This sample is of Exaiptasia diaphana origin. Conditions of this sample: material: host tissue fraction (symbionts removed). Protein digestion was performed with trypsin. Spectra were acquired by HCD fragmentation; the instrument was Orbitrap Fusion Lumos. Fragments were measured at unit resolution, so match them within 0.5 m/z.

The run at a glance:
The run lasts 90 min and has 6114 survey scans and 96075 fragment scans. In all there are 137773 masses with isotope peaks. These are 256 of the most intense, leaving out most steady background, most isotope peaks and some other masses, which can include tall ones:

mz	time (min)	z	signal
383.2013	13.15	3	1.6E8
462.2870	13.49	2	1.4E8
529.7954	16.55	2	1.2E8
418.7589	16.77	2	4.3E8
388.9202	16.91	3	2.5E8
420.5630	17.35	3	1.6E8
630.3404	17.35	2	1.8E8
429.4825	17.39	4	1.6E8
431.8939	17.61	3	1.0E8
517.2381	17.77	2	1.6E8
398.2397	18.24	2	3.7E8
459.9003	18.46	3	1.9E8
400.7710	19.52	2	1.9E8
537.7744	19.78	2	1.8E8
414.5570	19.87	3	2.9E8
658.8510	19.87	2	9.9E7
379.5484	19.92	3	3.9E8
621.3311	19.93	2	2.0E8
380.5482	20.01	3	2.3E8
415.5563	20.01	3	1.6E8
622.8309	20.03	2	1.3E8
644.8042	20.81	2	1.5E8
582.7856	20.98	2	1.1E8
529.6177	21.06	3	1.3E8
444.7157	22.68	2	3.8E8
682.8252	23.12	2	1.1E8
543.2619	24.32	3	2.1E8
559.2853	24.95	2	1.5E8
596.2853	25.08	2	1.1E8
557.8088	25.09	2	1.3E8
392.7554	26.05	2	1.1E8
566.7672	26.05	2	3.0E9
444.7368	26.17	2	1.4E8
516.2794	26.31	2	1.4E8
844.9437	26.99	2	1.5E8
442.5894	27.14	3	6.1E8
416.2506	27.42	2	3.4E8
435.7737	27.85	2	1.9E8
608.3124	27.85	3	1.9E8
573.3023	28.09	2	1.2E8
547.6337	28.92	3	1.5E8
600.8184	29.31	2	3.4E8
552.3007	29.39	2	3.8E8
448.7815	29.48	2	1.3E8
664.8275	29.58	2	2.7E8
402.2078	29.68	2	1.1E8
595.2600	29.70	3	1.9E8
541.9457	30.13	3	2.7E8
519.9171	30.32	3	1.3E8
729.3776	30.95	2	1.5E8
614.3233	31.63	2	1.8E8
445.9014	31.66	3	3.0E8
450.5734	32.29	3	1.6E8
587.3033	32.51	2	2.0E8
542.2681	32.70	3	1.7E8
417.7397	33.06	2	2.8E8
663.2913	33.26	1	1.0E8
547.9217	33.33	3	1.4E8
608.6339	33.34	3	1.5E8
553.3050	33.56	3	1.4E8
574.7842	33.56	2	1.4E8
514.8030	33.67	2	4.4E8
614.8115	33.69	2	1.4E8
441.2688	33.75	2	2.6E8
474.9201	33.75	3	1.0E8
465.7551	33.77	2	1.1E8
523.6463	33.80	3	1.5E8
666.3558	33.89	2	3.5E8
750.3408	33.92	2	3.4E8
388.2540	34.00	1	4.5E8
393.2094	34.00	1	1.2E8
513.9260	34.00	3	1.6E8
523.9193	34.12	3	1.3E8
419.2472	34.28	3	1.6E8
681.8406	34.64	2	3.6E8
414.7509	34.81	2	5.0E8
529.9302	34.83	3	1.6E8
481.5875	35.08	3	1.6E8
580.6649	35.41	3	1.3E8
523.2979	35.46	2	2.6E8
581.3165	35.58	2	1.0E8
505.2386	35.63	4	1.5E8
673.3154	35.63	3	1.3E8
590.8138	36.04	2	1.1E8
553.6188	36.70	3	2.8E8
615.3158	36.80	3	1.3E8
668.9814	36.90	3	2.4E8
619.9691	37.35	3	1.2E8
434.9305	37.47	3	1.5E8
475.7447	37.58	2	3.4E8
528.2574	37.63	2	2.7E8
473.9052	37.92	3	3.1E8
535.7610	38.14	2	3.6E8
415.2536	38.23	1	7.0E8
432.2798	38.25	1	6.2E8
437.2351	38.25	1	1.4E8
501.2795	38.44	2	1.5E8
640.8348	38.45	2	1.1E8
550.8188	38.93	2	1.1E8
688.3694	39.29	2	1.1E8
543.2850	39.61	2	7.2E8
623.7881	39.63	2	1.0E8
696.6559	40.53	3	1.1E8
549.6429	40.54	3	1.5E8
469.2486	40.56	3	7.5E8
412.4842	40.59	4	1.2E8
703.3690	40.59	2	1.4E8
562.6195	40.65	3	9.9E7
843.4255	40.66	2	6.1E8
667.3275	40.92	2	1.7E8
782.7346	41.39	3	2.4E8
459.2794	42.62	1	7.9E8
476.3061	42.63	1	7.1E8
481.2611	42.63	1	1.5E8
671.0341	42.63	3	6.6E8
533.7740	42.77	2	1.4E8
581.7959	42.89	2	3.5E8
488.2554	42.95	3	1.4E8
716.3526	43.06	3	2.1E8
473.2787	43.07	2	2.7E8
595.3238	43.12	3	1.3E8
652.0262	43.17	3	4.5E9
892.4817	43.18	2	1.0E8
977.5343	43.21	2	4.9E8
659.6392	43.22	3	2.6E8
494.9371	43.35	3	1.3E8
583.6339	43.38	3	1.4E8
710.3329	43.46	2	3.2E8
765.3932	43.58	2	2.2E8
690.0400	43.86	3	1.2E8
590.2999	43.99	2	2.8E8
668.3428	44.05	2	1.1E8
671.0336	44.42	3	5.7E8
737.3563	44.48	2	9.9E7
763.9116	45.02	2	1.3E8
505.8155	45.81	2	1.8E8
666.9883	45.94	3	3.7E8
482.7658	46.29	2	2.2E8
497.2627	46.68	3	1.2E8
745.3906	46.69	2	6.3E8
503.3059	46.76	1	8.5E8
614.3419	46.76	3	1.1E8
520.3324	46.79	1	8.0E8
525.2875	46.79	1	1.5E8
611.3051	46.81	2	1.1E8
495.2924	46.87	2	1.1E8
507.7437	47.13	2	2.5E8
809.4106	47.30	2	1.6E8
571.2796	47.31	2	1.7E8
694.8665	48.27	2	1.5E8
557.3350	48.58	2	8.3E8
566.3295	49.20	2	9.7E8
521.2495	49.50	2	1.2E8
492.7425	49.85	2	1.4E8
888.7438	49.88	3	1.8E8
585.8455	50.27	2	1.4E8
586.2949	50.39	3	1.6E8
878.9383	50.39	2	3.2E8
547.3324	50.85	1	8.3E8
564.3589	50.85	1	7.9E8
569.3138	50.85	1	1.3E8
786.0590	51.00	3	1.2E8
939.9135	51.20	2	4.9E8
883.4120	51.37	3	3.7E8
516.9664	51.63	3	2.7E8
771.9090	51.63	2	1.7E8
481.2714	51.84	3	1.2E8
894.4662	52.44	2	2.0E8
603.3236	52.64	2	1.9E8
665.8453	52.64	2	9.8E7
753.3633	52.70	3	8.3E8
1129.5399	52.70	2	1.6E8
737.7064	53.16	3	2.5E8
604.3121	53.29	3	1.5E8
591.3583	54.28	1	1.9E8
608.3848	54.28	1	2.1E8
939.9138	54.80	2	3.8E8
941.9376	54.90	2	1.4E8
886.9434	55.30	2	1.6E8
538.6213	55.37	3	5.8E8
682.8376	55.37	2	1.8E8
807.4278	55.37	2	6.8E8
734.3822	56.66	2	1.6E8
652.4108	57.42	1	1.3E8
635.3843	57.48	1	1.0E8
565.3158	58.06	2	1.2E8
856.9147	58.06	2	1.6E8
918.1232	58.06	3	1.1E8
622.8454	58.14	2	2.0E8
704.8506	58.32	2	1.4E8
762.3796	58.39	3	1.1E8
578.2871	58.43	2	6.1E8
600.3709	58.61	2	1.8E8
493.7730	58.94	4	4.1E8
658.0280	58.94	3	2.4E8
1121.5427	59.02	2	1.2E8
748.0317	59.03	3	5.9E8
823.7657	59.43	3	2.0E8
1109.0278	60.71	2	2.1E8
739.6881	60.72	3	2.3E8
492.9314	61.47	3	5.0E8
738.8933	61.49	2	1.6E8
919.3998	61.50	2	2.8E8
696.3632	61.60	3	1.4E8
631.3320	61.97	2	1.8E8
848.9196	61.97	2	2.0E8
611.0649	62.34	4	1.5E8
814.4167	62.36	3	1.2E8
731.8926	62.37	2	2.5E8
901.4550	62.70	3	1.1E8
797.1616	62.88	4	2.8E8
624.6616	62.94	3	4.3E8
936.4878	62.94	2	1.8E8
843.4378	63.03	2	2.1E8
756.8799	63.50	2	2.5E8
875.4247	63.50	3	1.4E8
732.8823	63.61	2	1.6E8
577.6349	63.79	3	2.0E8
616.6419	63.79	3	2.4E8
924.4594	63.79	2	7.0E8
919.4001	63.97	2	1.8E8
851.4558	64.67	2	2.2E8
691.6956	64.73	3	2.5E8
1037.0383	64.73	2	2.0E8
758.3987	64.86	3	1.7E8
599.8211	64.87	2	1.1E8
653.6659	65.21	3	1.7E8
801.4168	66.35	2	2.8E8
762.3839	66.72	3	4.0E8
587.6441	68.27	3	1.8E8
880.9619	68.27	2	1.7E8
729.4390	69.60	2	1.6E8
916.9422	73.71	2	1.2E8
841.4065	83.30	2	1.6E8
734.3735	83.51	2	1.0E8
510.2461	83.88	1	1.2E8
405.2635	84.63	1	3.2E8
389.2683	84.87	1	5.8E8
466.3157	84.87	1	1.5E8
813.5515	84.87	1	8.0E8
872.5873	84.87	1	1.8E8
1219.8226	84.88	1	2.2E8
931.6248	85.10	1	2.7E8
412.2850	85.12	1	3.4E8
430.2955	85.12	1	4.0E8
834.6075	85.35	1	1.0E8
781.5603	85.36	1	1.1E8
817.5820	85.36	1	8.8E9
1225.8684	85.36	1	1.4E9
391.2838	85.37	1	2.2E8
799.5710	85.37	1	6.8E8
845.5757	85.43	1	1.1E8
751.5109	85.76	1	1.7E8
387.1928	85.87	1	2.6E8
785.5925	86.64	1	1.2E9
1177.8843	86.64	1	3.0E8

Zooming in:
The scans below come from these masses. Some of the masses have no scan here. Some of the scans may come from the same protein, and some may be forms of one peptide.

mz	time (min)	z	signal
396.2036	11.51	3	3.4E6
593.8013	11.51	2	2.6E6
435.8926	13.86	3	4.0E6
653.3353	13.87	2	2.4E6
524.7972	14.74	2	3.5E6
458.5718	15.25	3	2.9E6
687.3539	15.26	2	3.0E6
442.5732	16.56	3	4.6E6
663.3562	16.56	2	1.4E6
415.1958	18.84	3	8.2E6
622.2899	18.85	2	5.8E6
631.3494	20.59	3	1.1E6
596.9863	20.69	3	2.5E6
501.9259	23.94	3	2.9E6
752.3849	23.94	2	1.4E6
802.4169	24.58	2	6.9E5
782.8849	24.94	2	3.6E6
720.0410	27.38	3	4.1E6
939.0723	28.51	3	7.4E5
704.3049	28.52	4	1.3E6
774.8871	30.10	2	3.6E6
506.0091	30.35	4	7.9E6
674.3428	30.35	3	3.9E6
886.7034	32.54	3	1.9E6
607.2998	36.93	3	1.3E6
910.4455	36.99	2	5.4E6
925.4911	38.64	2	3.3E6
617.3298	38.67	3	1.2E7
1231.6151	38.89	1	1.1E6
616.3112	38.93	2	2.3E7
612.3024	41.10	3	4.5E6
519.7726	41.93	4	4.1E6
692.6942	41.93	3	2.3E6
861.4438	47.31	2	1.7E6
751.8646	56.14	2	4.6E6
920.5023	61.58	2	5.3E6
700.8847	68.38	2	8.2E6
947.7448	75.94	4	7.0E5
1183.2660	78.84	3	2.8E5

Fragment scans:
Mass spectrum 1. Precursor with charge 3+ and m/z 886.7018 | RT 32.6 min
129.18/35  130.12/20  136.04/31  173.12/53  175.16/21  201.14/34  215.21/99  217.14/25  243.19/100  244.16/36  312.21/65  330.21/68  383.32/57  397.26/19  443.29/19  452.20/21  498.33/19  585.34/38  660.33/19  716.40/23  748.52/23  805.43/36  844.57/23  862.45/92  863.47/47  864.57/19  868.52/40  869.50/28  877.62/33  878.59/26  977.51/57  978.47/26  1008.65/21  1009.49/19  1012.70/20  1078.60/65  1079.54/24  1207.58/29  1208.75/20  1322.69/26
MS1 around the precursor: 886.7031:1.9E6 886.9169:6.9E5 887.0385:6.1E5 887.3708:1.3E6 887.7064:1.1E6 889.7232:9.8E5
Peaks accounted for: 383.32 (y3); 498.33 (y4); 585.34 (y5); 748.52 (y6); 805.43 (y7); 862.45 (y8); 977.51 (y9); 1078.60 (y10); 1207.58 (y11); 1322.69 (y12); 1008.65 (y18++); 243.19 (b2); 330.21 (b3); 443.29 (b4); 129.18 (y1-H2O); 312.21 (b3-H2O); 215.21 (a2); 136.04 (imm Y); 863.47 (y8 isotope); 978.47 (y9 isotope); 1079.54 (y10 isotope)
Proposed sequence: LESIEASM(ox)NETDDETDGGYSDHVK
Probability: 99%

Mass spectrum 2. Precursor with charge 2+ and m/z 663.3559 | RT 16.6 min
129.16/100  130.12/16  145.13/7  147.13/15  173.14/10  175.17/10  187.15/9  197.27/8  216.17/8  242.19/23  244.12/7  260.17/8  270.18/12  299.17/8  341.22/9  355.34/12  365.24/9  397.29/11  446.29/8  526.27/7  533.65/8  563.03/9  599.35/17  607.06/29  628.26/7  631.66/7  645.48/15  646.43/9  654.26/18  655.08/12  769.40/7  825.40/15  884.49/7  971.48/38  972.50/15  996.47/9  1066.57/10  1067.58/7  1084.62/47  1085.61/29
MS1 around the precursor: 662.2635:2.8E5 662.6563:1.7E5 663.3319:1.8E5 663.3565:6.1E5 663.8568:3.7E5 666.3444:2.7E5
Peaks accounted for: 147.13 (y1); 260.17 (y2); 397.29 (y3); 526.27 (y4); 769.40 (y6); 884.49 (y7); 971.48 (y8); 1084.62 (y9); 607.06 (y10++); 242.19 (b2); 355.34 (b3); 1066.57 (b9); 129.16 (y1-H2O); 654.26 (parent-H2O++); 972.50 (y8 isotope); 1085.61 (y9 isotope)
Proposed sequence: LKLSDENEHLK
Probability: 99%

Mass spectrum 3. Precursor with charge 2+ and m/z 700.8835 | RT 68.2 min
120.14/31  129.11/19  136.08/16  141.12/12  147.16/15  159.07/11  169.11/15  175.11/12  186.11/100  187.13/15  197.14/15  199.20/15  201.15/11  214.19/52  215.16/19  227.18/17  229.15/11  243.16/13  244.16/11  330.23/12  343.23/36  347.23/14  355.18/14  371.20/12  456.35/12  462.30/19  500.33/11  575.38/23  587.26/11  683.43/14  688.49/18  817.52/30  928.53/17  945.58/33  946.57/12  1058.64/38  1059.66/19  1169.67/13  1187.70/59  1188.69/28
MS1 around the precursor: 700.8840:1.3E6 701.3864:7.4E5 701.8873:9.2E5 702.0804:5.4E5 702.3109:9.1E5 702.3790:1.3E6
Peaks accounted for: 147.16 (y1); 347.23 (y3); 462.30 (y4); 575.38 (y5); 688.49 (y6); 817.52 (y7); 945.58 (y8); 1058.64 (y9); 1187.70 (y10); 214.19 (b2); 343.23 (b3); 456.35 (b4); 129.11 (y1-H2O); 243.16 (y2-NH3); 330.23 (y3-NH3); 928.53 (y8-NH3); 1169.67 (y10-H2O); 197.14 (b2-NH3); 186.11 (a2); 946.57 (y8 isotope); 1059.66 (y9 isotope); 1188.69 (y10 isotope)
Proposed sequence: NVELQEIIDSLK
Probability: 99%

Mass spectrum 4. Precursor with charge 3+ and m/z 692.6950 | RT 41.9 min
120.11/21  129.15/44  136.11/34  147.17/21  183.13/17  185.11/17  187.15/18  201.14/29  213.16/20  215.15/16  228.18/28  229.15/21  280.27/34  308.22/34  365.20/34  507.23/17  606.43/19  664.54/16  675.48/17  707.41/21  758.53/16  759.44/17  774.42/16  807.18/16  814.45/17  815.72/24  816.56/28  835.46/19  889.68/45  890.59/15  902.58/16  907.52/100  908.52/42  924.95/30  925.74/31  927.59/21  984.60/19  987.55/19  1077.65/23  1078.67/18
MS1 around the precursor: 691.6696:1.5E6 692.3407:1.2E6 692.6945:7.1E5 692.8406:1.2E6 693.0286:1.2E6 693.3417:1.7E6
Peaks accounted for: 147.17 (y1); 774.42 (y6); 902.58 (y7); 758.53 (y13++); 815.72 (y14++); 889.68 (y15++); 924.95 (y16++); 228.18 (b2); 675.48 (b6); 606.43 (b16+++); 129.15 (y1-H2O); 707.41 (b13-H2O++); 120.11 (imm F)
Proposed sequence: INAFDNSDALLKENDRLK
Probability: 99%

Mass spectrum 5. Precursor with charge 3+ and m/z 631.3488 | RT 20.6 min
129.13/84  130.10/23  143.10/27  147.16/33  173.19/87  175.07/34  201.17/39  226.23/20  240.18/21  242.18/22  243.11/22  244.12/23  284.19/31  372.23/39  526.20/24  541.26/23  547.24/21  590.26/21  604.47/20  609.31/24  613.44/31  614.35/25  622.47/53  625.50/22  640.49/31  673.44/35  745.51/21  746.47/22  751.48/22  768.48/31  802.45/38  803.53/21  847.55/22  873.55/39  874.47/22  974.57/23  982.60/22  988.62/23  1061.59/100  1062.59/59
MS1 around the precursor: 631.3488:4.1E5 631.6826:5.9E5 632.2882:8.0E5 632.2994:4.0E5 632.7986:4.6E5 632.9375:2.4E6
Peaks accounted for: 147.16 (y1); 284.19 (y2); 526.20 (y4); 640.49 (y5); 768.48 (y6); 982.60 (y8); 541.26 (b5); 873.55 (b15++); 751.48 (y6-NH3); 240.18 (b2-NH3); 129.13 (y1-H2O or b2++); 625.50 (parent-H2O+++)
Proposed sequence: KKVQGLQQDVQNLEHK
Probability: 99%

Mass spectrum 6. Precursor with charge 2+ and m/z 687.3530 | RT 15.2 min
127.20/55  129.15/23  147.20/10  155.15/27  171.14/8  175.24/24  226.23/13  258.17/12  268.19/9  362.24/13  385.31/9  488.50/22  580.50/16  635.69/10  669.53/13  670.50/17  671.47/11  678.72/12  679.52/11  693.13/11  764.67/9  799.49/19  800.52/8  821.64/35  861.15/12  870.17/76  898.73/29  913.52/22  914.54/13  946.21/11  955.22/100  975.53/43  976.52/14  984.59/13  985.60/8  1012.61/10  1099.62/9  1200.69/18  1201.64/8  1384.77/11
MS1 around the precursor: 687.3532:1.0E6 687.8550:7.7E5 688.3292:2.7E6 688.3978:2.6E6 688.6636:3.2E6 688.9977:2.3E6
Peaks accounted for: 147.20 (y1); 362.24 (y3); 385.31 (b3); 799.49 (b7); 913.52 (b8); 1012.61 (b9); 1099.62 (b10); 129.15 (y1-H2O); 258.17 (y2-NH3); 984.59 (a9); 678.72 (parent-H2O++); 800.52 (b7 isotope); 914.54 (b8 isotope)
Proposed sequence: LRDEVADNVSQK
Probability: 90%

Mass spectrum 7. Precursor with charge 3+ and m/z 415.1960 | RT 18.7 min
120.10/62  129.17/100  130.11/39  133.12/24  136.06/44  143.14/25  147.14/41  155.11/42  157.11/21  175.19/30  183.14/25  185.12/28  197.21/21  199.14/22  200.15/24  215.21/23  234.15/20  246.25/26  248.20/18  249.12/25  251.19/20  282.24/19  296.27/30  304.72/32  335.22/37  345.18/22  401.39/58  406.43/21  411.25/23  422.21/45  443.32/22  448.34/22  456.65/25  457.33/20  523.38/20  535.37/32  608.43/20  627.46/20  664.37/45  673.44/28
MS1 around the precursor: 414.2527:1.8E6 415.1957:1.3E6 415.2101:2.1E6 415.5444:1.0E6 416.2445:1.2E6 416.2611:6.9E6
Peaks accounted for: 175.19 (y1); 335.22 (y2); 422.21 (y3); 664.37 (y5); 401.39 (y6++); 443.32 (b4); 183.14 (b2-H2O); 535.37 (y4 or b9++)
Proposed sequence: EALEHEISC(cam)R
Probability: 99%

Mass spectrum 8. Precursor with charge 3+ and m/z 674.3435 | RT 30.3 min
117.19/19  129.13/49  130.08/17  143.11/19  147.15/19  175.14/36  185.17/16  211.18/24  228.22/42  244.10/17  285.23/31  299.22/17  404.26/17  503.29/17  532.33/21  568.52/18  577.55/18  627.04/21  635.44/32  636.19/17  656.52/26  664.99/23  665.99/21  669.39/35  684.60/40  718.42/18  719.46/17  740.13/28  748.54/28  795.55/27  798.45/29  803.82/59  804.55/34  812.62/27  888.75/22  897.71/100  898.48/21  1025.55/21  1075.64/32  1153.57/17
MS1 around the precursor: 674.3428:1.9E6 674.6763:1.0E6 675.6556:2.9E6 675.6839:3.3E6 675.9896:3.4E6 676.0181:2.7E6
Peaks accounted for: 175.14 (y1); 404.26 (y3); 532.33 (y4); 669.39 (y5); 798.45 (y6); 1025.55 (y8); 1153.57 (y9); 577.55 (y9++); 627.04 (y10++); 684.60 (y11++); 748.54 (y12++); 812.62 (y13++); 897.71 (y15++); 228.22 (b2); 285.23 (b3); 143.11 (b3++); 568.52 (y9-H2O++); 211.18 (b2-NH3)
Proposed sequence: VQGLQQDVQNLEHKNDR
Probability: 99%

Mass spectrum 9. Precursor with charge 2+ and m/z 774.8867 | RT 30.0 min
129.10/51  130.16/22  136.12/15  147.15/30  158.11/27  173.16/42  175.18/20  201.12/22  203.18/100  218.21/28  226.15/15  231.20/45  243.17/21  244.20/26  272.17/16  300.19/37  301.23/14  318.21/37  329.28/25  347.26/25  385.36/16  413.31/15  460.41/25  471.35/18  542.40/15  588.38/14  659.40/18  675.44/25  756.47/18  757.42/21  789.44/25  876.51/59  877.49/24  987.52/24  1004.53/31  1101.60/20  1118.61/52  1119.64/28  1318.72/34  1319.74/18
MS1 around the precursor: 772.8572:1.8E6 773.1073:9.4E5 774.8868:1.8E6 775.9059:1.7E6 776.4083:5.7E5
Peaks accounted for: 147.15 (y1); 218.21 (y2); 347.26 (y3); 460.41 (y4); 588.38 (y5); 675.44 (y6); 789.44 (y7); 876.51 (y8); 1004.53 (y9); 1118.61 (y10); 1318.72 (y12); 231.20 (b2); 318.21 (b3); 129.10 (y1-H2O); 201.12 (y2-NH3); 329.28 (y3-H2O); 987.52 (y9-NH3); 1101.60 (y10-NH3); 300.19 (b3-H2O); 413.31 (b4-H2O); 203.18 (a2); 877.49 (y8 isotope); 1119.64 (y10 isotope); 1319.74 (y12 isotope)
Proposed sequence: MVSLNQSNSQLEAK
Probability: 99%

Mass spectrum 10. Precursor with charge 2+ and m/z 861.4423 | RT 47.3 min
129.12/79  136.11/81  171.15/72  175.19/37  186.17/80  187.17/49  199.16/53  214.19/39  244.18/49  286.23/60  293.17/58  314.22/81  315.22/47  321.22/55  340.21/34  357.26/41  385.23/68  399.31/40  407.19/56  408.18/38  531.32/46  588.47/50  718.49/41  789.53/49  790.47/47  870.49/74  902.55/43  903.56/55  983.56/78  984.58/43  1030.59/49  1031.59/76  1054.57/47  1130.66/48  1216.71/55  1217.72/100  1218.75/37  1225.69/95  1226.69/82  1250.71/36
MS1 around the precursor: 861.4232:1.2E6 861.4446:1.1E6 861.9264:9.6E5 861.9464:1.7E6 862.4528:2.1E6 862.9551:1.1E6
Peaks accounted for: 175.19 (y1); 718.49 (y6); 789.53 (y7); 902.55 (y8); 1030.59 (y9); 1216.71 (y11); 293.17 (b2); 407.19 (b3)
Proposed sequence: YENVSVQLASLQSQR
Probability: 99%

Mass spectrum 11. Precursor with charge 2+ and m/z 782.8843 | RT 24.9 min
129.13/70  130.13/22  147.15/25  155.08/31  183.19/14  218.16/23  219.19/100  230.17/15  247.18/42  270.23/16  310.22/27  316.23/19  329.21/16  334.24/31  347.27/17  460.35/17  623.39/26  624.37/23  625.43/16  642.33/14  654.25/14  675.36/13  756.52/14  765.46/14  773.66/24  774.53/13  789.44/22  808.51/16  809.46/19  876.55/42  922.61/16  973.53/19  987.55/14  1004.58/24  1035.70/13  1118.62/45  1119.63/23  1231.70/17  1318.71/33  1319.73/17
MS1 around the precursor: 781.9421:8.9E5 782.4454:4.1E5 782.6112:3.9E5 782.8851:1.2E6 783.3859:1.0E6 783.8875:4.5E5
Compared with scan 9, the neutral mass is about 16.00 Da heavier. Recurring here: scan 9's y3, y4, y6, y7, y8, y9, y10 and y12. Shifted by that mass: scan 9's b2 to 247.18, b3 to 334.24.
Peaks accounted for: 147.15 (y1); 218.16 (y2); 347.27 (y3); 460.35 (y4); 675.36 (y6); 789.44 (y7); 876.55 (y8); 1004.58 (y9); 1118.62 (y10); 1231.70 (y11); 1318.71 (y12); 247.18 (b2); 334.24 (b3); 129.13 (y1-H2O); 329.21 (y3-H2O); 987.55 (y9-NH3); 230.17 (b2-NH3); 316.23 (b3-H2O); 219.19 (a2); 1119.63 (y10 isotope); 1319.73 (y12 isotope)
Proposed sequence: M(ox)VSLNQSNSQLEAK
Probability: 99%

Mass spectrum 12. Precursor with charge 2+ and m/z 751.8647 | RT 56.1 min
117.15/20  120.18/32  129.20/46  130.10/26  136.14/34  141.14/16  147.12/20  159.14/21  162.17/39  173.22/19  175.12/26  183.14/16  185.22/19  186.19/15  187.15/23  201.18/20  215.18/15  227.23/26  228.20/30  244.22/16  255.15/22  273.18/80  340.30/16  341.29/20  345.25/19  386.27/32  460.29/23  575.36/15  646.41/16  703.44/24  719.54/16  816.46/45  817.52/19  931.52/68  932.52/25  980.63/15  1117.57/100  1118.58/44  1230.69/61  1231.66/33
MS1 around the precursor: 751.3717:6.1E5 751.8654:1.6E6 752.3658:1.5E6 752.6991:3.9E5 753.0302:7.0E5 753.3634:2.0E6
Peaks accounted for: 175.12 (y1); 345.25 (y3); 460.29 (y4); 575.36 (y5); 703.44 (y6); 816.46 (y7); 931.52 (y8); 1117.57 (y9); 1230.69 (y10); 273.18 (b2); 386.27 (b3); 228.20 (y2-H2O); 255.15 (b2-H2O); 117.15 (a1); 159.14 (imm W); 817.52 (y7 isotope); 932.52 (y8 isotope); 1118.58 (y9 isotope); 1231.66 (y10 isotope)
Proposed sequence: (cam)-SQLWDLQDDVAR
Probability: 65%

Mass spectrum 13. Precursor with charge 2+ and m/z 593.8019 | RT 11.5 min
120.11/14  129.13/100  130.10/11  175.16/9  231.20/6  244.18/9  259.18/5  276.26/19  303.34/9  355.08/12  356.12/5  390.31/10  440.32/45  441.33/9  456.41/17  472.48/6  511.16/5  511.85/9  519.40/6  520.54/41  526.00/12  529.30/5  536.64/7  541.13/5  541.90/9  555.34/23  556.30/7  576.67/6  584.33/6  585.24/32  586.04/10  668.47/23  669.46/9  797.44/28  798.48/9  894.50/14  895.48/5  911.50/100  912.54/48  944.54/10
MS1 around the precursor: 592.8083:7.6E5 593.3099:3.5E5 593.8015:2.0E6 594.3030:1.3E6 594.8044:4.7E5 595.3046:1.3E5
Peaks accounted for: 175.16 (y1); 303.34 (y2); 440.32 (y3); 555.34 (y4); 668.47 (y5); 797.44 (y6); 911.50 (y7); 456.41 (y7++); 520.54 (y8++); 276.26 (b2); 390.31 (b3); 519.40 (b4); 894.50 (y7-NH3); 259.18 (b2-NH3); 585.24 (parent-H2O++); 441.33 (y3 isotope); 556.30 (y4 isotope); 669.46 (y5 isotope); 798.48 (y6 isotope); 895.48 (y7-NH3 isotope); 912.54 (y7 isotope)
Proposed sequence: FKNEIDHQR
Probability: 99%

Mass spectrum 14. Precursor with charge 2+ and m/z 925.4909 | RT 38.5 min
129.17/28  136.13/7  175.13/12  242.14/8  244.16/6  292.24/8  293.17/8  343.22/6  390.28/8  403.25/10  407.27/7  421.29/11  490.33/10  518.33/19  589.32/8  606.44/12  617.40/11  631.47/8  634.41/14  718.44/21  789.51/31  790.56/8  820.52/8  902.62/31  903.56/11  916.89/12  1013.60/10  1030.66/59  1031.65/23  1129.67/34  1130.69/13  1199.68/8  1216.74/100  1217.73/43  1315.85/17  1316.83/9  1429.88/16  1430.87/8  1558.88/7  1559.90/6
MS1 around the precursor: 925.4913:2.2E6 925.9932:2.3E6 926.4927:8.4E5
Compared with scan 10, this peptide measures about 128.10 Da heavier. Shared peaks include that scan's y1, y6, y7, y8, y9 and y11. Shifted by that mass: scan 10's b2 to 421.29 (b3 here).
Peaks accounted for: 175.13 (y1); 390.28 (y3); 631.47 (y5); 718.44 (y6); 789.51 (y7); 902.62 (y8); 1030.66 (y9); 1129.67 (y10); 1216.74 (y11); 1315.85 (y12); 1429.88 (y13); 1558.88 (y14); 292.24 (b2); 421.29 (b3); 634.41 (b5); 820.52 (b7); 1013.60 (y9-NH3); 1199.68 (y11-NH3); 403.25 (b3-H2O); 617.40 (b5-NH3); 606.44 (a5); 518.33 (y4 or b4-NH3); 916.89 (parent-H2O++); 136.13 (imm Y); 790.56 (y7 isotope); 903.56 (y8 isotope); 1031.65 (y9 isotope); 1130.69 (y10 isotope); 1217.73 (y11 isotope); 1316.83 (y12 isotope); 1430.87 (y13 isotope); 1559.90 (y14 isotope)
Proposed sequence: KYENVSVQLASLQSQR
Probability: 99%

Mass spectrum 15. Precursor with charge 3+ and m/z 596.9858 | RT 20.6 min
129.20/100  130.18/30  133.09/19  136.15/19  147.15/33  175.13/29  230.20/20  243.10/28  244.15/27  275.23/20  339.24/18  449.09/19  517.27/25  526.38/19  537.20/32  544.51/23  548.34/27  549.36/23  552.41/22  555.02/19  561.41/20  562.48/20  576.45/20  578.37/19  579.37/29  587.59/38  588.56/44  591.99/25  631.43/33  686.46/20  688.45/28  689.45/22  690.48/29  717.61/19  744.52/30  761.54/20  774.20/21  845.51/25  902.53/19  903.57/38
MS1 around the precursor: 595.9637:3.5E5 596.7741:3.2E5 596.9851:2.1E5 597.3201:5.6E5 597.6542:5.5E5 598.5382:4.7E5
Peaks accounted for: 147.15 (y1); 275.23 (y2); 576.45 (y5); 690.48 (y6); 761.54 (y7); 552.41 (y10++); 717.61 (y13++); 774.20 (y14++); 243.10 (b2); 686.46 (b6); 339.24 (b3-NH3); 129.20 (b1 or y1-H2O)
Proposed sequence: (cam)-ANLKSDLNDANSTIKK
Probability: 50%

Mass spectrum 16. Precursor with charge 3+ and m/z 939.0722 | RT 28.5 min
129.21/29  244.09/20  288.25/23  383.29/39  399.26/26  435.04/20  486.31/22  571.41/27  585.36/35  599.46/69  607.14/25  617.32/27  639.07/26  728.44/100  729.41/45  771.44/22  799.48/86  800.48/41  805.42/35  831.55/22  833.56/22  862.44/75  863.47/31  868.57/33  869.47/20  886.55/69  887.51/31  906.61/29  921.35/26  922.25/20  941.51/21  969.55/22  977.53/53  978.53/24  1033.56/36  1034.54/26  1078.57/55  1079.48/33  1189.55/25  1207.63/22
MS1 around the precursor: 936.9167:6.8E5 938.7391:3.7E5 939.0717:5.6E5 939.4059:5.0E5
Peaks accounted for: 383.29 (y3); 585.36 (y5); 805.42 (y7); 862.44 (y8); 977.53 (y9); 1078.57 (y10); 1207.63 (y11); 399.26 (b3); 486.31 (b4); 244.09 (b4++); 599.46 (b5); 728.44 (b6); 799.48 (b7); 886.55 (b8); 1033.56 (b9); 639.07 (b11++); 1189.55 (y11-H2O); 129.21 (a1); 571.41 (a5); 868.57 (b8-H2O or b15++); 729.41 (b6 isotope); 800.48 (b7 isotope); 863.47 (y8 isotope); 887.51 (b8 isotope); 978.53 (y9 isotope); 1034.54 (b9 isotope); 1079.48 (y10 isotope)
Proposed sequence: RLESIEASM(ox)NETDDETDGGYSDHVK as its M+1 isotope
Probability: 99%

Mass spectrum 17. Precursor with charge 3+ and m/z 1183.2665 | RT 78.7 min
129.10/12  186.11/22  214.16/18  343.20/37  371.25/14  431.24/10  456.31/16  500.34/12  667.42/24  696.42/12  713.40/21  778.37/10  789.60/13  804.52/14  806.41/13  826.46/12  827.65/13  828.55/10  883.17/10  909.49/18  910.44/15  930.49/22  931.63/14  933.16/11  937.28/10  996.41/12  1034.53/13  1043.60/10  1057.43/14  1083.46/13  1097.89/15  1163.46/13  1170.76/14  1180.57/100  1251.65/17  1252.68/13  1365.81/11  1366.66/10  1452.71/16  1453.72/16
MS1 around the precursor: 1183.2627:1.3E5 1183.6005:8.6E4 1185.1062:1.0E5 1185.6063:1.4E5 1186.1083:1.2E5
Peaks accounted for: 667.42 (y5); 909.49 (y7); 996.41 (y8); 1083.46 (y9); 1180.57 (y10); 1251.65 (y11); 1452.71 (y13); 214.16 (b2); 343.20 (b3); 456.31 (b4); 713.40 (b6); 826.46 (b7); 129.10 (y1-H2O); 778.37 (y6-NH3); 696.42 (b6-NH3); 933.16 (b17-H2O++); 186.11 (a2); 1365.81 (b12-NH3 or y12); 1252.68 (y11 isotope); 1453.72 (y13 isotope)
Proposed sequence: NVELQEIIDSLKGNTVEVLSNAPSSNQYELDK as its M+1 isotope
Probability: 90%

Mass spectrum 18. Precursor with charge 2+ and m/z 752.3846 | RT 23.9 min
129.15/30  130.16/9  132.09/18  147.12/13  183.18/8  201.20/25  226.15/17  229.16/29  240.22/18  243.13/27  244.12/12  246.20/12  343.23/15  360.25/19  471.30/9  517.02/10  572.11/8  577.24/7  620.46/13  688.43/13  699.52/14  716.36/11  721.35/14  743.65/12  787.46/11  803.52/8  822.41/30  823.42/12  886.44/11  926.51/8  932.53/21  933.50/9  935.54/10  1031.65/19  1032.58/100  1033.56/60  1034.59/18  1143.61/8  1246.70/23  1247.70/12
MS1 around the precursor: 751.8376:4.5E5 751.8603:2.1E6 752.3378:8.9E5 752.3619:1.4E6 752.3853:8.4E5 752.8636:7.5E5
Peaks accounted for: 246.20 (y2); 688.43 (y6); 803.52 (y7); 932.53 (y8); 1031.65 (y9); 1246.70 (y11); 229.16 (y2-NH3); 240.22 (b2-H2O); 743.65 (parent-H2O++); 933.50 (y8 isotope); 1247.70 (y11 isotope)
Proposed sequence: EKSQVEDTLVEAR
Probability: 99%

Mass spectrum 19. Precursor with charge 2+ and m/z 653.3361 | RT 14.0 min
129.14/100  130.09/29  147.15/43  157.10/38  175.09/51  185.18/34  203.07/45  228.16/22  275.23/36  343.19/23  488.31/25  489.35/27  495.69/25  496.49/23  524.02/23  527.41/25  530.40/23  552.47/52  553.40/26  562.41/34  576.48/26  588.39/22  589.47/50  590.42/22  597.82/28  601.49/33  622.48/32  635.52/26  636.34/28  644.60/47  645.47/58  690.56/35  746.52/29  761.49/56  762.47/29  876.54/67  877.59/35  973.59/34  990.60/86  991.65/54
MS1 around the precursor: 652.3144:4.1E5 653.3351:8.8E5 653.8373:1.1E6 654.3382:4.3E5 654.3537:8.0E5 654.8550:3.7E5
Peaks accounted for: 147.15 (y1); 275.23 (y2); 489.35 (y4); 576.48 (y5); 690.56 (y6); 761.49 (y7); 876.54 (y8); 990.60 (y9); 495.69 (y9++); 552.47 (y10++); 203.07 (b2); 129.14 (y1-H2O); 185.18 (b2-H2O); 175.09 (a2); 644.60 (parent-H2O++); 762.47 (y7 isotope); 877.59 (y8 isotope); 991.65 (y9 isotope)
Proposed sequence: SDLNDANSTIKK
Probability: 99%

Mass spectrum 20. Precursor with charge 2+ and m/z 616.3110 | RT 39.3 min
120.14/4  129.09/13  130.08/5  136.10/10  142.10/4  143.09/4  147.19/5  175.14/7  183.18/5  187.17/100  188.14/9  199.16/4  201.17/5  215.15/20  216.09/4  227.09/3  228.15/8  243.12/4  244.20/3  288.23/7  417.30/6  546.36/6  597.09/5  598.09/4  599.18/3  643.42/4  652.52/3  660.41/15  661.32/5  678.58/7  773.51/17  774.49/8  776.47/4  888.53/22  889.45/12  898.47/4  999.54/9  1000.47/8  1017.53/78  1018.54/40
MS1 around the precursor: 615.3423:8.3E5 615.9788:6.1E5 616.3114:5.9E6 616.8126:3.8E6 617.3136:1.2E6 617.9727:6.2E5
Peaks accounted for: 175.14 (y1); 288.23 (y2); 417.30 (y3); 546.36 (y4); 660.41 (y5); 773.51 (y6); 888.53 (y7); 1017.53 (y8); 215.15 (b2); 643.42 (y5-NH3); 999.54 (y8-H2O); 187.17 (a2); 661.32 (y5 isotope); 774.49 (y6 isotope); 889.45 (y7 isotope); 1018.54 (y8 isotope)
Proposed sequence: TIEDLNEELR
Probability: 99%

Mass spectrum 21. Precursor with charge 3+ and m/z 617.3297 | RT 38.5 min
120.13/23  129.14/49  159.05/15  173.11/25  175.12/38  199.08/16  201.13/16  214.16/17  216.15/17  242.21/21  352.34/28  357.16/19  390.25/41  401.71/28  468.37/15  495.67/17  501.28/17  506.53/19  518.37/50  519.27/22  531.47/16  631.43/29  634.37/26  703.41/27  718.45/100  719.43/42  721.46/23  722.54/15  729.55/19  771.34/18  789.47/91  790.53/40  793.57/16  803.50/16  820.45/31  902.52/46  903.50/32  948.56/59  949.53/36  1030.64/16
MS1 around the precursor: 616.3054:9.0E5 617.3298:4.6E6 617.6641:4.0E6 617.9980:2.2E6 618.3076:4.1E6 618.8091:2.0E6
Same neutral mass as scan 14, at another charge and at about the same time. The peaks in common include that scan's b7, y1, y3, y5, y6, y7, y8 and y9.
Peaks accounted for: 175.12 (y1); 390.25 (y3); 518.37 (y4); 631.43 (y5); 718.45 (y6); 789.47 (y7); 902.52 (y8); 1030.64 (y9); 634.37 (b5); 721.46 (b6); 820.45 (b7); 948.56 (b8); 531.47 (b9++); 501.28 (y4-NH3); 703.41 (b6-H2O); 803.50 (b7-NH3); 519.27 (y4 isotope); 719.43 (y6 isotope); 790.53 (y7 isotope); 903.50 (y8 isotope); 949.53 (b8 isotope)
Proposed sequence: KYENVSVQLASLQSQR
Probability: 99%

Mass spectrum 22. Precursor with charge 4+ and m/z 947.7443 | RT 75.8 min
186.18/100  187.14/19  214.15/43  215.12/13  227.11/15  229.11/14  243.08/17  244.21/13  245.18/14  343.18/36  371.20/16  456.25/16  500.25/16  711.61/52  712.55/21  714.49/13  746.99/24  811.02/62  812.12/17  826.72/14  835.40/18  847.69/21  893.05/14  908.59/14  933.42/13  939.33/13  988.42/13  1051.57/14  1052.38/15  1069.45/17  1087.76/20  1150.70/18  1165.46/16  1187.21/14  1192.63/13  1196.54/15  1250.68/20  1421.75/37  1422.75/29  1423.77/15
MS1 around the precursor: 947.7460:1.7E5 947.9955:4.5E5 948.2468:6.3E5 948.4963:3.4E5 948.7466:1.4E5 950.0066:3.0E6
Relative to scan 3, the neutral mass is about 2387.20 Da heavier. Recurring here: scan 3's b2, b3 and b4.
Peaks accounted for: 908.59 (y7); 1150.70 (y9); 1421.75 (y12); 711.61 (y12++); 746.99 (y13++); 847.69 (y15++); 988.42 (y27+++); 1192.63 (y32+++); 214.15 (b2); 343.18 (b3); 456.25 (b4); 371.20 (y3-NH3); 186.18 (a2)
Proposed sequence: NVELQEIIDSLKGNTVEVLSNAPSSNQYELDKLK
Probability: 90%

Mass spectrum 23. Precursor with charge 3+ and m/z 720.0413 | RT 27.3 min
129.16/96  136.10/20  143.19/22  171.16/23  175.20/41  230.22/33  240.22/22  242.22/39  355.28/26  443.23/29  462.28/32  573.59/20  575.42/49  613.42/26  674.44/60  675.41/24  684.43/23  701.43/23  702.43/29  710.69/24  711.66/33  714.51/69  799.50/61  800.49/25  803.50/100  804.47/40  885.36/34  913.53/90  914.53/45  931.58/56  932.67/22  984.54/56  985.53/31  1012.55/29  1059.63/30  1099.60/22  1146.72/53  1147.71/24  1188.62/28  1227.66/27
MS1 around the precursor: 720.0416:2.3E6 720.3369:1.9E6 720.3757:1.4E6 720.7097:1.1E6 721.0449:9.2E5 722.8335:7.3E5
Compared with scan 6, this peptide measures about 784.41 Da heavier. Shared peaks include scan 6's b7, b8, b9 and b10. Shifted by that mass: that scan's y1 to 931.58 (y8 here), y3 to 1146.72 (y10 here).
Peaks accounted for: 175.20 (y1); 462.28 (y4); 575.42 (y5); 674.44 (y6); 803.50 (y7); 931.58 (y8); 1059.63 (y9); 1146.72 (y10); 136.10 (b2++); 613.42 (b5); 684.43 (b6); 799.50 (b7); 913.53 (b8); 1012.55 (b9); 1099.60 (b10); 1227.66 (b11); 242.22 (a2); 675.41 (y6 isotope); 800.49 (b7 isotope); 804.47 (y7 isotope); 914.53 (b8 isotope); 932.67 (y8 isotope); 1147.71 (y10 isotope)
Proposed sequence: LRDEVADNVSQKEVIASER
Probability: 99%

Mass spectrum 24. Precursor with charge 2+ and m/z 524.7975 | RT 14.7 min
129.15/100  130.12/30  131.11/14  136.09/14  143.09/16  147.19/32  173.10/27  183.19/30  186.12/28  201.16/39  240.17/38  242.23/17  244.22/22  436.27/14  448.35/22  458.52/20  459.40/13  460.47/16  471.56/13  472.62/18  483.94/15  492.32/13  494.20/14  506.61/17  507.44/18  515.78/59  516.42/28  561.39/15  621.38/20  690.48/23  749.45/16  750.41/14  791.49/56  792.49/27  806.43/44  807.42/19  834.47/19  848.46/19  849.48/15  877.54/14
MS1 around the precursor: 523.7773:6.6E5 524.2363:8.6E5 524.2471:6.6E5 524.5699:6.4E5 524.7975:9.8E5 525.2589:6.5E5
Peaks accounted for: 147.19 (y1); 448.35 (y4); 561.39 (y5); 690.48 (y6); 791.49 (y7); 460.47 (y8++); 129.15 (y1-H2O); 242.23 (y2-H2O); 240.17 (b2-H2O); 515.78 (parent-H2O++); 792.49 (y7 isotope)
Proposed sequence: EKTEITSLK
Probability: 95%

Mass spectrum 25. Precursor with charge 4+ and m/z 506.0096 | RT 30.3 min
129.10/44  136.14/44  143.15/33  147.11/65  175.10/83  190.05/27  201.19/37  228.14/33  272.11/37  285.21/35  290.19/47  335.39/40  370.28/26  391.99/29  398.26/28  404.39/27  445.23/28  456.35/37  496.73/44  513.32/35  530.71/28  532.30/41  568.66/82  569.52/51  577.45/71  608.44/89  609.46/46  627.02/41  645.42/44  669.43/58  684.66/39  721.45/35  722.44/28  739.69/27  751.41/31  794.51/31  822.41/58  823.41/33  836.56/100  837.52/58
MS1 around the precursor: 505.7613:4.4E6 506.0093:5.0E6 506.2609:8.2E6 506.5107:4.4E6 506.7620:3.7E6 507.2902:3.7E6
The same neutral mass as scan 8, in a different charge state and at about the same time. The peaks in common include that scan's b3, y1, y3, y4, y5, y9++, y10++ and y11++.
Peaks accounted for: 175.10 (y1); 290.19 (y2); 404.39 (y3); 532.30 (y4); 669.43 (y5); 513.32 (y8++); 577.45 (y9++); 627.02 (y10++); 684.66 (y11++); 228.14 (b2); 285.21 (b3); 398.26 (b4); 370.28 (a4); 739.69 (y12-H2O++ or y12-NH3++)
Proposed sequence: VQGLQQDVQNLEHKNDR
Probability: 99%

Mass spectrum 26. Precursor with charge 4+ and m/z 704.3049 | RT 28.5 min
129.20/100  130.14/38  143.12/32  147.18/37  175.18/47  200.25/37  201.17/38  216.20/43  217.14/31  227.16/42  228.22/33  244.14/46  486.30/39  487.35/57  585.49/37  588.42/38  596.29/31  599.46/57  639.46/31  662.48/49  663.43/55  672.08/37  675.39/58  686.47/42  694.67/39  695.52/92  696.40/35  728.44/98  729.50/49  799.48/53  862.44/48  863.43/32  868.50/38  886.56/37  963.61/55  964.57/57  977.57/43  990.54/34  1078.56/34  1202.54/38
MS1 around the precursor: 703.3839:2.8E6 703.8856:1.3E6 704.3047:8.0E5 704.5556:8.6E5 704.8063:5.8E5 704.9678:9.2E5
Against scan 1, this peptide measures about 156.11 Da heavier. Recurring here: scan 1's y5, y8, y9 and y10. Shifted by that mass: scan 1's b3 to 486.30 (b4 here), b4 to 599.46 (b5 here).
Peaks accounted for: 147.18 (y1); 585.49 (y5); 862.44 (y8); 977.57 (y9); 1078.56 (y10); 200.25 (b3++); 486.30 (b4); 599.46 (b5); 728.44 (b6); 799.48 (b7); 886.56 (b8); 868.50 (b8-H2O); 129.20 (a1); 729.50 (b6 isotope); 863.43 (y8 isotope)
Proposed sequence: RLESIEASM(ox)NETDDETDGGYSDHVK
Probability: 90%

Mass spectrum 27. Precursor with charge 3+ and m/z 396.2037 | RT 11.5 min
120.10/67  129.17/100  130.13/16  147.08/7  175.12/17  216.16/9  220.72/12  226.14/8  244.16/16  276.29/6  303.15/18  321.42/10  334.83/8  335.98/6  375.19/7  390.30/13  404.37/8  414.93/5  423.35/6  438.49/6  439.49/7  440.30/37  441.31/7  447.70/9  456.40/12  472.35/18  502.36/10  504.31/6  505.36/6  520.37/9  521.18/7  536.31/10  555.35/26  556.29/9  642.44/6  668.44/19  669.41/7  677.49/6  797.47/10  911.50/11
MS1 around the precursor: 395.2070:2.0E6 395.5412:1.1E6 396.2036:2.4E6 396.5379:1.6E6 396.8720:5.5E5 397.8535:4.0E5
Same neutral mass as scan 13, in a different charge state and at about the same time. Shared peaks include that scan's y2, y3, y4, y5, y6, y7, y7++ and y8++.
Peaks accounted for: 175.12 (y1); 303.15 (y2); 440.30 (y3); 220.72 (y3++); 555.35 (y4); 668.44 (y5); 334.83 (y5++); 797.47 (y6); 911.50 (y7); 456.40 (y7++); 520.37 (y8++); 276.29 (b2); 390.30 (b3); 423.35 (y3-NH3); 120.10 (imm F); 441.31 (y3 isotope); 556.29 (y4 isotope); 669.41 (y5 isotope)
Proposed sequence: FKNEIDHQR
Probability: 99%

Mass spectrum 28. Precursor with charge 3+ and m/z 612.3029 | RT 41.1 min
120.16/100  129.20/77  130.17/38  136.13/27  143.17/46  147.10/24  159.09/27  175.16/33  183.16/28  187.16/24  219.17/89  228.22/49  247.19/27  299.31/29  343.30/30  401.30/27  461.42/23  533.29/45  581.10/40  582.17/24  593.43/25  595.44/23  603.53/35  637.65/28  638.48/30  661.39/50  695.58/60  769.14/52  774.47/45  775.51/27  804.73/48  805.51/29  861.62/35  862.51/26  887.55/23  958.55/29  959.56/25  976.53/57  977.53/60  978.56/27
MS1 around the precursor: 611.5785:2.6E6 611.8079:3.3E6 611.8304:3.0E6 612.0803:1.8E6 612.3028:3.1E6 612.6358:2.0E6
Relative to scan 4, this peptide measures about 241.18 Da lighter. Recurring here: scan 4's b2. Shifted by that mass, divided by the ion's charge: scan 4's y6 to 533.29 (y4 here), y7 to 661.39 (y5 here), y14++ to 695.58 (y12++ here), y15++ to 769.14 (y13++ here), y16++ to 804.73 (y14++ here).
Peaks accounted for: 175.16 (y1); 533.29 (y4); 661.39 (y5); 774.47 (y6); 887.55 (y7); 958.55 (y8); 581.10 (y10++); 695.58 (y12++); 769.14 (y13++); 804.73 (y14++); 861.62 (y15++); 228.22 (b2); 299.31 (b3); 120.16 (imm F); 775.51 (y6 isotope)
Proposed sequence: INAFDNSDALLKENDR
Probability: 99%

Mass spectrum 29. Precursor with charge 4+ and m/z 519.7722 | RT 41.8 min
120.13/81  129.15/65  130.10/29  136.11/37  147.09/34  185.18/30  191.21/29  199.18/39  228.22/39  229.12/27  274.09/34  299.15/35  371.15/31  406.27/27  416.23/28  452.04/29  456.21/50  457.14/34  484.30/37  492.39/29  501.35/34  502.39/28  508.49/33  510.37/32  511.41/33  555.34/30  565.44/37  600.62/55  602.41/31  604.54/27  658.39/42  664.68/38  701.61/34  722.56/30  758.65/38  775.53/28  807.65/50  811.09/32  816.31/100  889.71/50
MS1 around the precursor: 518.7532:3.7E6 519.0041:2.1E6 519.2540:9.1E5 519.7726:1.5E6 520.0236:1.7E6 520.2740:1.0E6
The same neutral mass as scan 4, in a different charge state and at about the same time. The peaks in common include that scan's b2, y1, y13++ and y15++.
Peaks accounted for: 147.09 (y1); 416.23 (y3); 452.04 (y7++); 508.49 (y8++); 600.62 (y10++); 701.61 (y12++); 758.65 (y13++); 816.31 (y14++); 889.71 (y15++); 228.22 (b2); 299.15 (b3); 129.15 (y1-H2O); 120.13 (imm F)
Proposed sequence: INAFDNSDALLKENDRLK
Probability: 99%

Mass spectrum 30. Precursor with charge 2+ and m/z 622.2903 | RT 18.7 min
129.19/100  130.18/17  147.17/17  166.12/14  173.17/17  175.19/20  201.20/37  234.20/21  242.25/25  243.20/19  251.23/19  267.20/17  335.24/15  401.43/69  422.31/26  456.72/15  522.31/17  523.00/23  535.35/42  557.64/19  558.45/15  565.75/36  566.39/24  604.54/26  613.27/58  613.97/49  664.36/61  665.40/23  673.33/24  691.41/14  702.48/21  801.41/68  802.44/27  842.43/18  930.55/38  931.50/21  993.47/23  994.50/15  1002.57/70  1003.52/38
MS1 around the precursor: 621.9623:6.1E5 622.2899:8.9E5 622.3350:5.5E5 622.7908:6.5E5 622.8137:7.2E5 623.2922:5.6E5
Same neutral mass as scan 7, at another charge and at about the same time. Recurring here: that scan's y1, y2, y3, y5 and y6++.
Peaks accounted for: 175.19 (y1); 335.24 (y2); 422.31 (y3); 535.35 (y4); 664.36 (y5); 801.41 (y6); 401.43 (y6++); 930.55 (y7); 522.31 (y8++); 201.20 (b2); 456.72 (y7-H2O++); 691.41 (b6-H2O); 173.17 (a2); 613.27 (parent-H2O++); 665.40 (y5 isotope); 802.44 (y6 isotope); 931.50 (y7 isotope)
Proposed sequence: EALEHEISC(cam)R
Probability: 99%

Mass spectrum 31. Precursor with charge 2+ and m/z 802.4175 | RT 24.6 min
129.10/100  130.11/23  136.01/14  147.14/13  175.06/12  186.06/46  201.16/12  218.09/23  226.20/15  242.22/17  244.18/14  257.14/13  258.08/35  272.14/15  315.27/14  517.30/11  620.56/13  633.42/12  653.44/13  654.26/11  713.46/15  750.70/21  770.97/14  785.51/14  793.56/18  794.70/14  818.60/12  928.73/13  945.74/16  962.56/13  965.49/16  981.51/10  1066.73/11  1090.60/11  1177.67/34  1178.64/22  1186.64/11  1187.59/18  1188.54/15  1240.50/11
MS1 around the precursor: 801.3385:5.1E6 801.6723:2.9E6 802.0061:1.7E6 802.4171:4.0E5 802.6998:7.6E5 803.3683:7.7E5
Peaks accounted for: 147.14 (y1); 633.42 (y6); 1090.60 (y10); 1177.67 (y11); 653.44 (y12++); 186.06 (b2); 129.10 (y1-H2O); 242.22 (y2-H2O); 793.56 (parent-H2O++); 1178.64 (y11 isotope)
Proposed sequence: ANLKSDLNDANSTIK
Probability: 90%

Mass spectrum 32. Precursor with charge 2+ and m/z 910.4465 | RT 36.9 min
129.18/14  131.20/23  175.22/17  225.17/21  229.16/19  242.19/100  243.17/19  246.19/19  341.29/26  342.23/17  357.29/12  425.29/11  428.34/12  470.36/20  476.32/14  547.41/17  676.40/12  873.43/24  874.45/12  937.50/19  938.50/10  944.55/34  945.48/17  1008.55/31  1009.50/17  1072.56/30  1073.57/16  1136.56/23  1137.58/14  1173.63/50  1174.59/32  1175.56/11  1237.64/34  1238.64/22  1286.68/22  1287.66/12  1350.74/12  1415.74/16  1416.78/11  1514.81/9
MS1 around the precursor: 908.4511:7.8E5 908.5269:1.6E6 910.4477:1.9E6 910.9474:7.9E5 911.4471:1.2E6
Peaks accounted for: 175.22 (y1); 246.19 (y2); 476.32 (y4); 547.41 (y5); 676.40 (y6); 937.50 (y8); 1008.55 (y9); 1136.56 (y10); 1237.64 (y11); 1350.74 (y12); 242.19 (b2); 341.29 (b3); 470.36 (b4); 229.16 (y2-NH3); 357.29 (y3-H2O); 225.17 (b2-NH3); 938.50 (y8 isotope); 1009.50 (y9 isotope); 1137.58 (y10 isotope); 1238.64 (y11 isotope)
Proposed sequence: LQVELTQANM(ox)EATEAR
Probability: 99%

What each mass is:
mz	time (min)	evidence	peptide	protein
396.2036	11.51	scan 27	FKNEIDHQR	Uncharacterized protein (A0A913XQA7)
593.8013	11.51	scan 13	FKNEIDHQR	Uncharacterized protein (A0A913XQA7)
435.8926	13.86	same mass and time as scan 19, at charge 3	SDLNDANSTIKK	Uncharacterized protein (A0A913XQA7)
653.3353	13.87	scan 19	SDLNDANSTIKK	Uncharacterized protein (A0A913XQA7)
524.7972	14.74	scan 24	EKTEITSLK	Uncharacterized protein (A0A913XQA7)
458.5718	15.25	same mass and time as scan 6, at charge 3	LRDEVADNVSQK	Uncharacterized protein (A0A913XQA7)
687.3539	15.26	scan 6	LRDEVADNVSQK	Uncharacterized protein (A0A913XQA7)
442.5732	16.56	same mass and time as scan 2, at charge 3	LKLSDENEHLK	Uncharacterized protein (A0A913XQA7)
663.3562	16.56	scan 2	LKLSDENEHLK	Uncharacterized protein (A0A913XQA7)
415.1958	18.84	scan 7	EALEHEISC(cam)R	Uncharacterized protein (A0A913XQA7)
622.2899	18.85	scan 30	EALEHEISC(cam)R	Uncharacterized protein (A0A913XQA7)
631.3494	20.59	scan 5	KKVQGLQQDVQNLEHK	Uncharacterized protein (A0A913XQA7)
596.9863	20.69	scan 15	(cam)-ANLKSDLNDANSTIKK (uncertain)	Uncharacterized protein (A0A913XQA7), if the peptide is right
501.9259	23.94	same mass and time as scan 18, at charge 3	EKSQVEDTLVEAR	Uncharacterized protein (A0A913XQA7)
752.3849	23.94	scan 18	EKSQVEDTLVEAR	Uncharacterized protein (A0A913XQA7)
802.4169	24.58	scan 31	ANLKSDLNDANSTIK	Uncharacterized protein (A0A913XQA7)
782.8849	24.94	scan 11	M(ox)VSLNQSNSQLEAK	Uncharacterized protein (A0A913XQA7)
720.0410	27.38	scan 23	LRDEVADNVSQKEVIASER	Uncharacterized protein (A0A913XQA7)
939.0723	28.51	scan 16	RLESIEASM(ox)NETDDETDGGYSDHVK as its M+1 isotope	Uncharacterized protein (A0A913XQA7)
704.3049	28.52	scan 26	RLESIEASM(ox)NETDDETDGGYSDHVK	Uncharacterized protein (A0A913XQA7)
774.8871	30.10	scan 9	MVSLNQSNSQLEAK	Uncharacterized protein (A0A913XQA7)
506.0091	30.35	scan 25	VQGLQQDVQNLEHKNDR	Uncharacterized protein (A0A913XQA7)
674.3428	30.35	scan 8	VQGLQQDVQNLEHKNDR	Uncharacterized protein (A0A913XQA7)
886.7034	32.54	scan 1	LESIEASM(ox)NETDDETDGGYSDHVK	Uncharacterized protein (A0A913XQA7)
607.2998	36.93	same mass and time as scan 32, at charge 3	LQVELTQANM(ox)EATEAR	Uncharacterized protein (A0A913XQA7)
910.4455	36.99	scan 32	LQVELTQANM(ox)EATEAR	Uncharacterized protein (A0A913XQA7)
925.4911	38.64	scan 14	KYENVSVQLASLQSQR	Uncharacterized protein (A0A913XQA7)
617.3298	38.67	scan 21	KYENVSVQLASLQSQR	Uncharacterized protein (A0A913XQA7)
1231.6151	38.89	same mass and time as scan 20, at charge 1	TIEDLNEELR	Uncharacterized protein (A0A913XQA7)
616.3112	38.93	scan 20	TIEDLNEELR	Uncharacterized protein (A0A913XQA7)
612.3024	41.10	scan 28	INAFDNSDALLKENDR	Uncharacterized protein (A0A913XQA7)
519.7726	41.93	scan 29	INAFDNSDALLKENDRLK	Uncharacterized protein (A0A913XQA7)
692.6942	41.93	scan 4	INAFDNSDALLKENDRLK	Uncharacterized protein (A0A913XQA7)
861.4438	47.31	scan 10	YENVSVQLASLQSQR	Uncharacterized protein (A0A913XQA7)
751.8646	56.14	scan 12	(cam)-SQLWDLQDDVAR (uncertain)	Uncharacterized protein (A0A913XQA7), if the peptide is right
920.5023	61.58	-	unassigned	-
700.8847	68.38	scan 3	NVELQEIIDSLK	Uncharacterized protein (A0A913XQA7)
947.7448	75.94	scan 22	NVELQEIIDSLKGNTVEVLSNAPSSNQYELDKLK	Uncharacterized protein (A0A913XQA7)
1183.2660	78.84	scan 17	NVELQEIIDSLKGNTVEVLSNAPSSNQYELDK as its M+1 isotope	Uncharacterized protein (A0A913XQA7)

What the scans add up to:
- Scans 1, 2, 3, 4, 5, 6, 7, 8, 9, 10, 11, 13, 14, 16, 17, 18, 19, 20, 21, 22, 23, 24, 25, 26, 27, 28, 29, 30, 31 and 32: 23 peptides of Uncharacterized protein (A0A913XQA7). These scans cover residues 1630-1654, 1657-1690, 1721-1738, 1769-1782, 1831-1846, 1902-1911, 1941-1959, 1970-1979, 1984-2008, 2051-2059, 2121-2139, 2149-2164, 2175-2185 and 2249-2261 of its 2799 residues. Scans 12 and 15 may belong here too.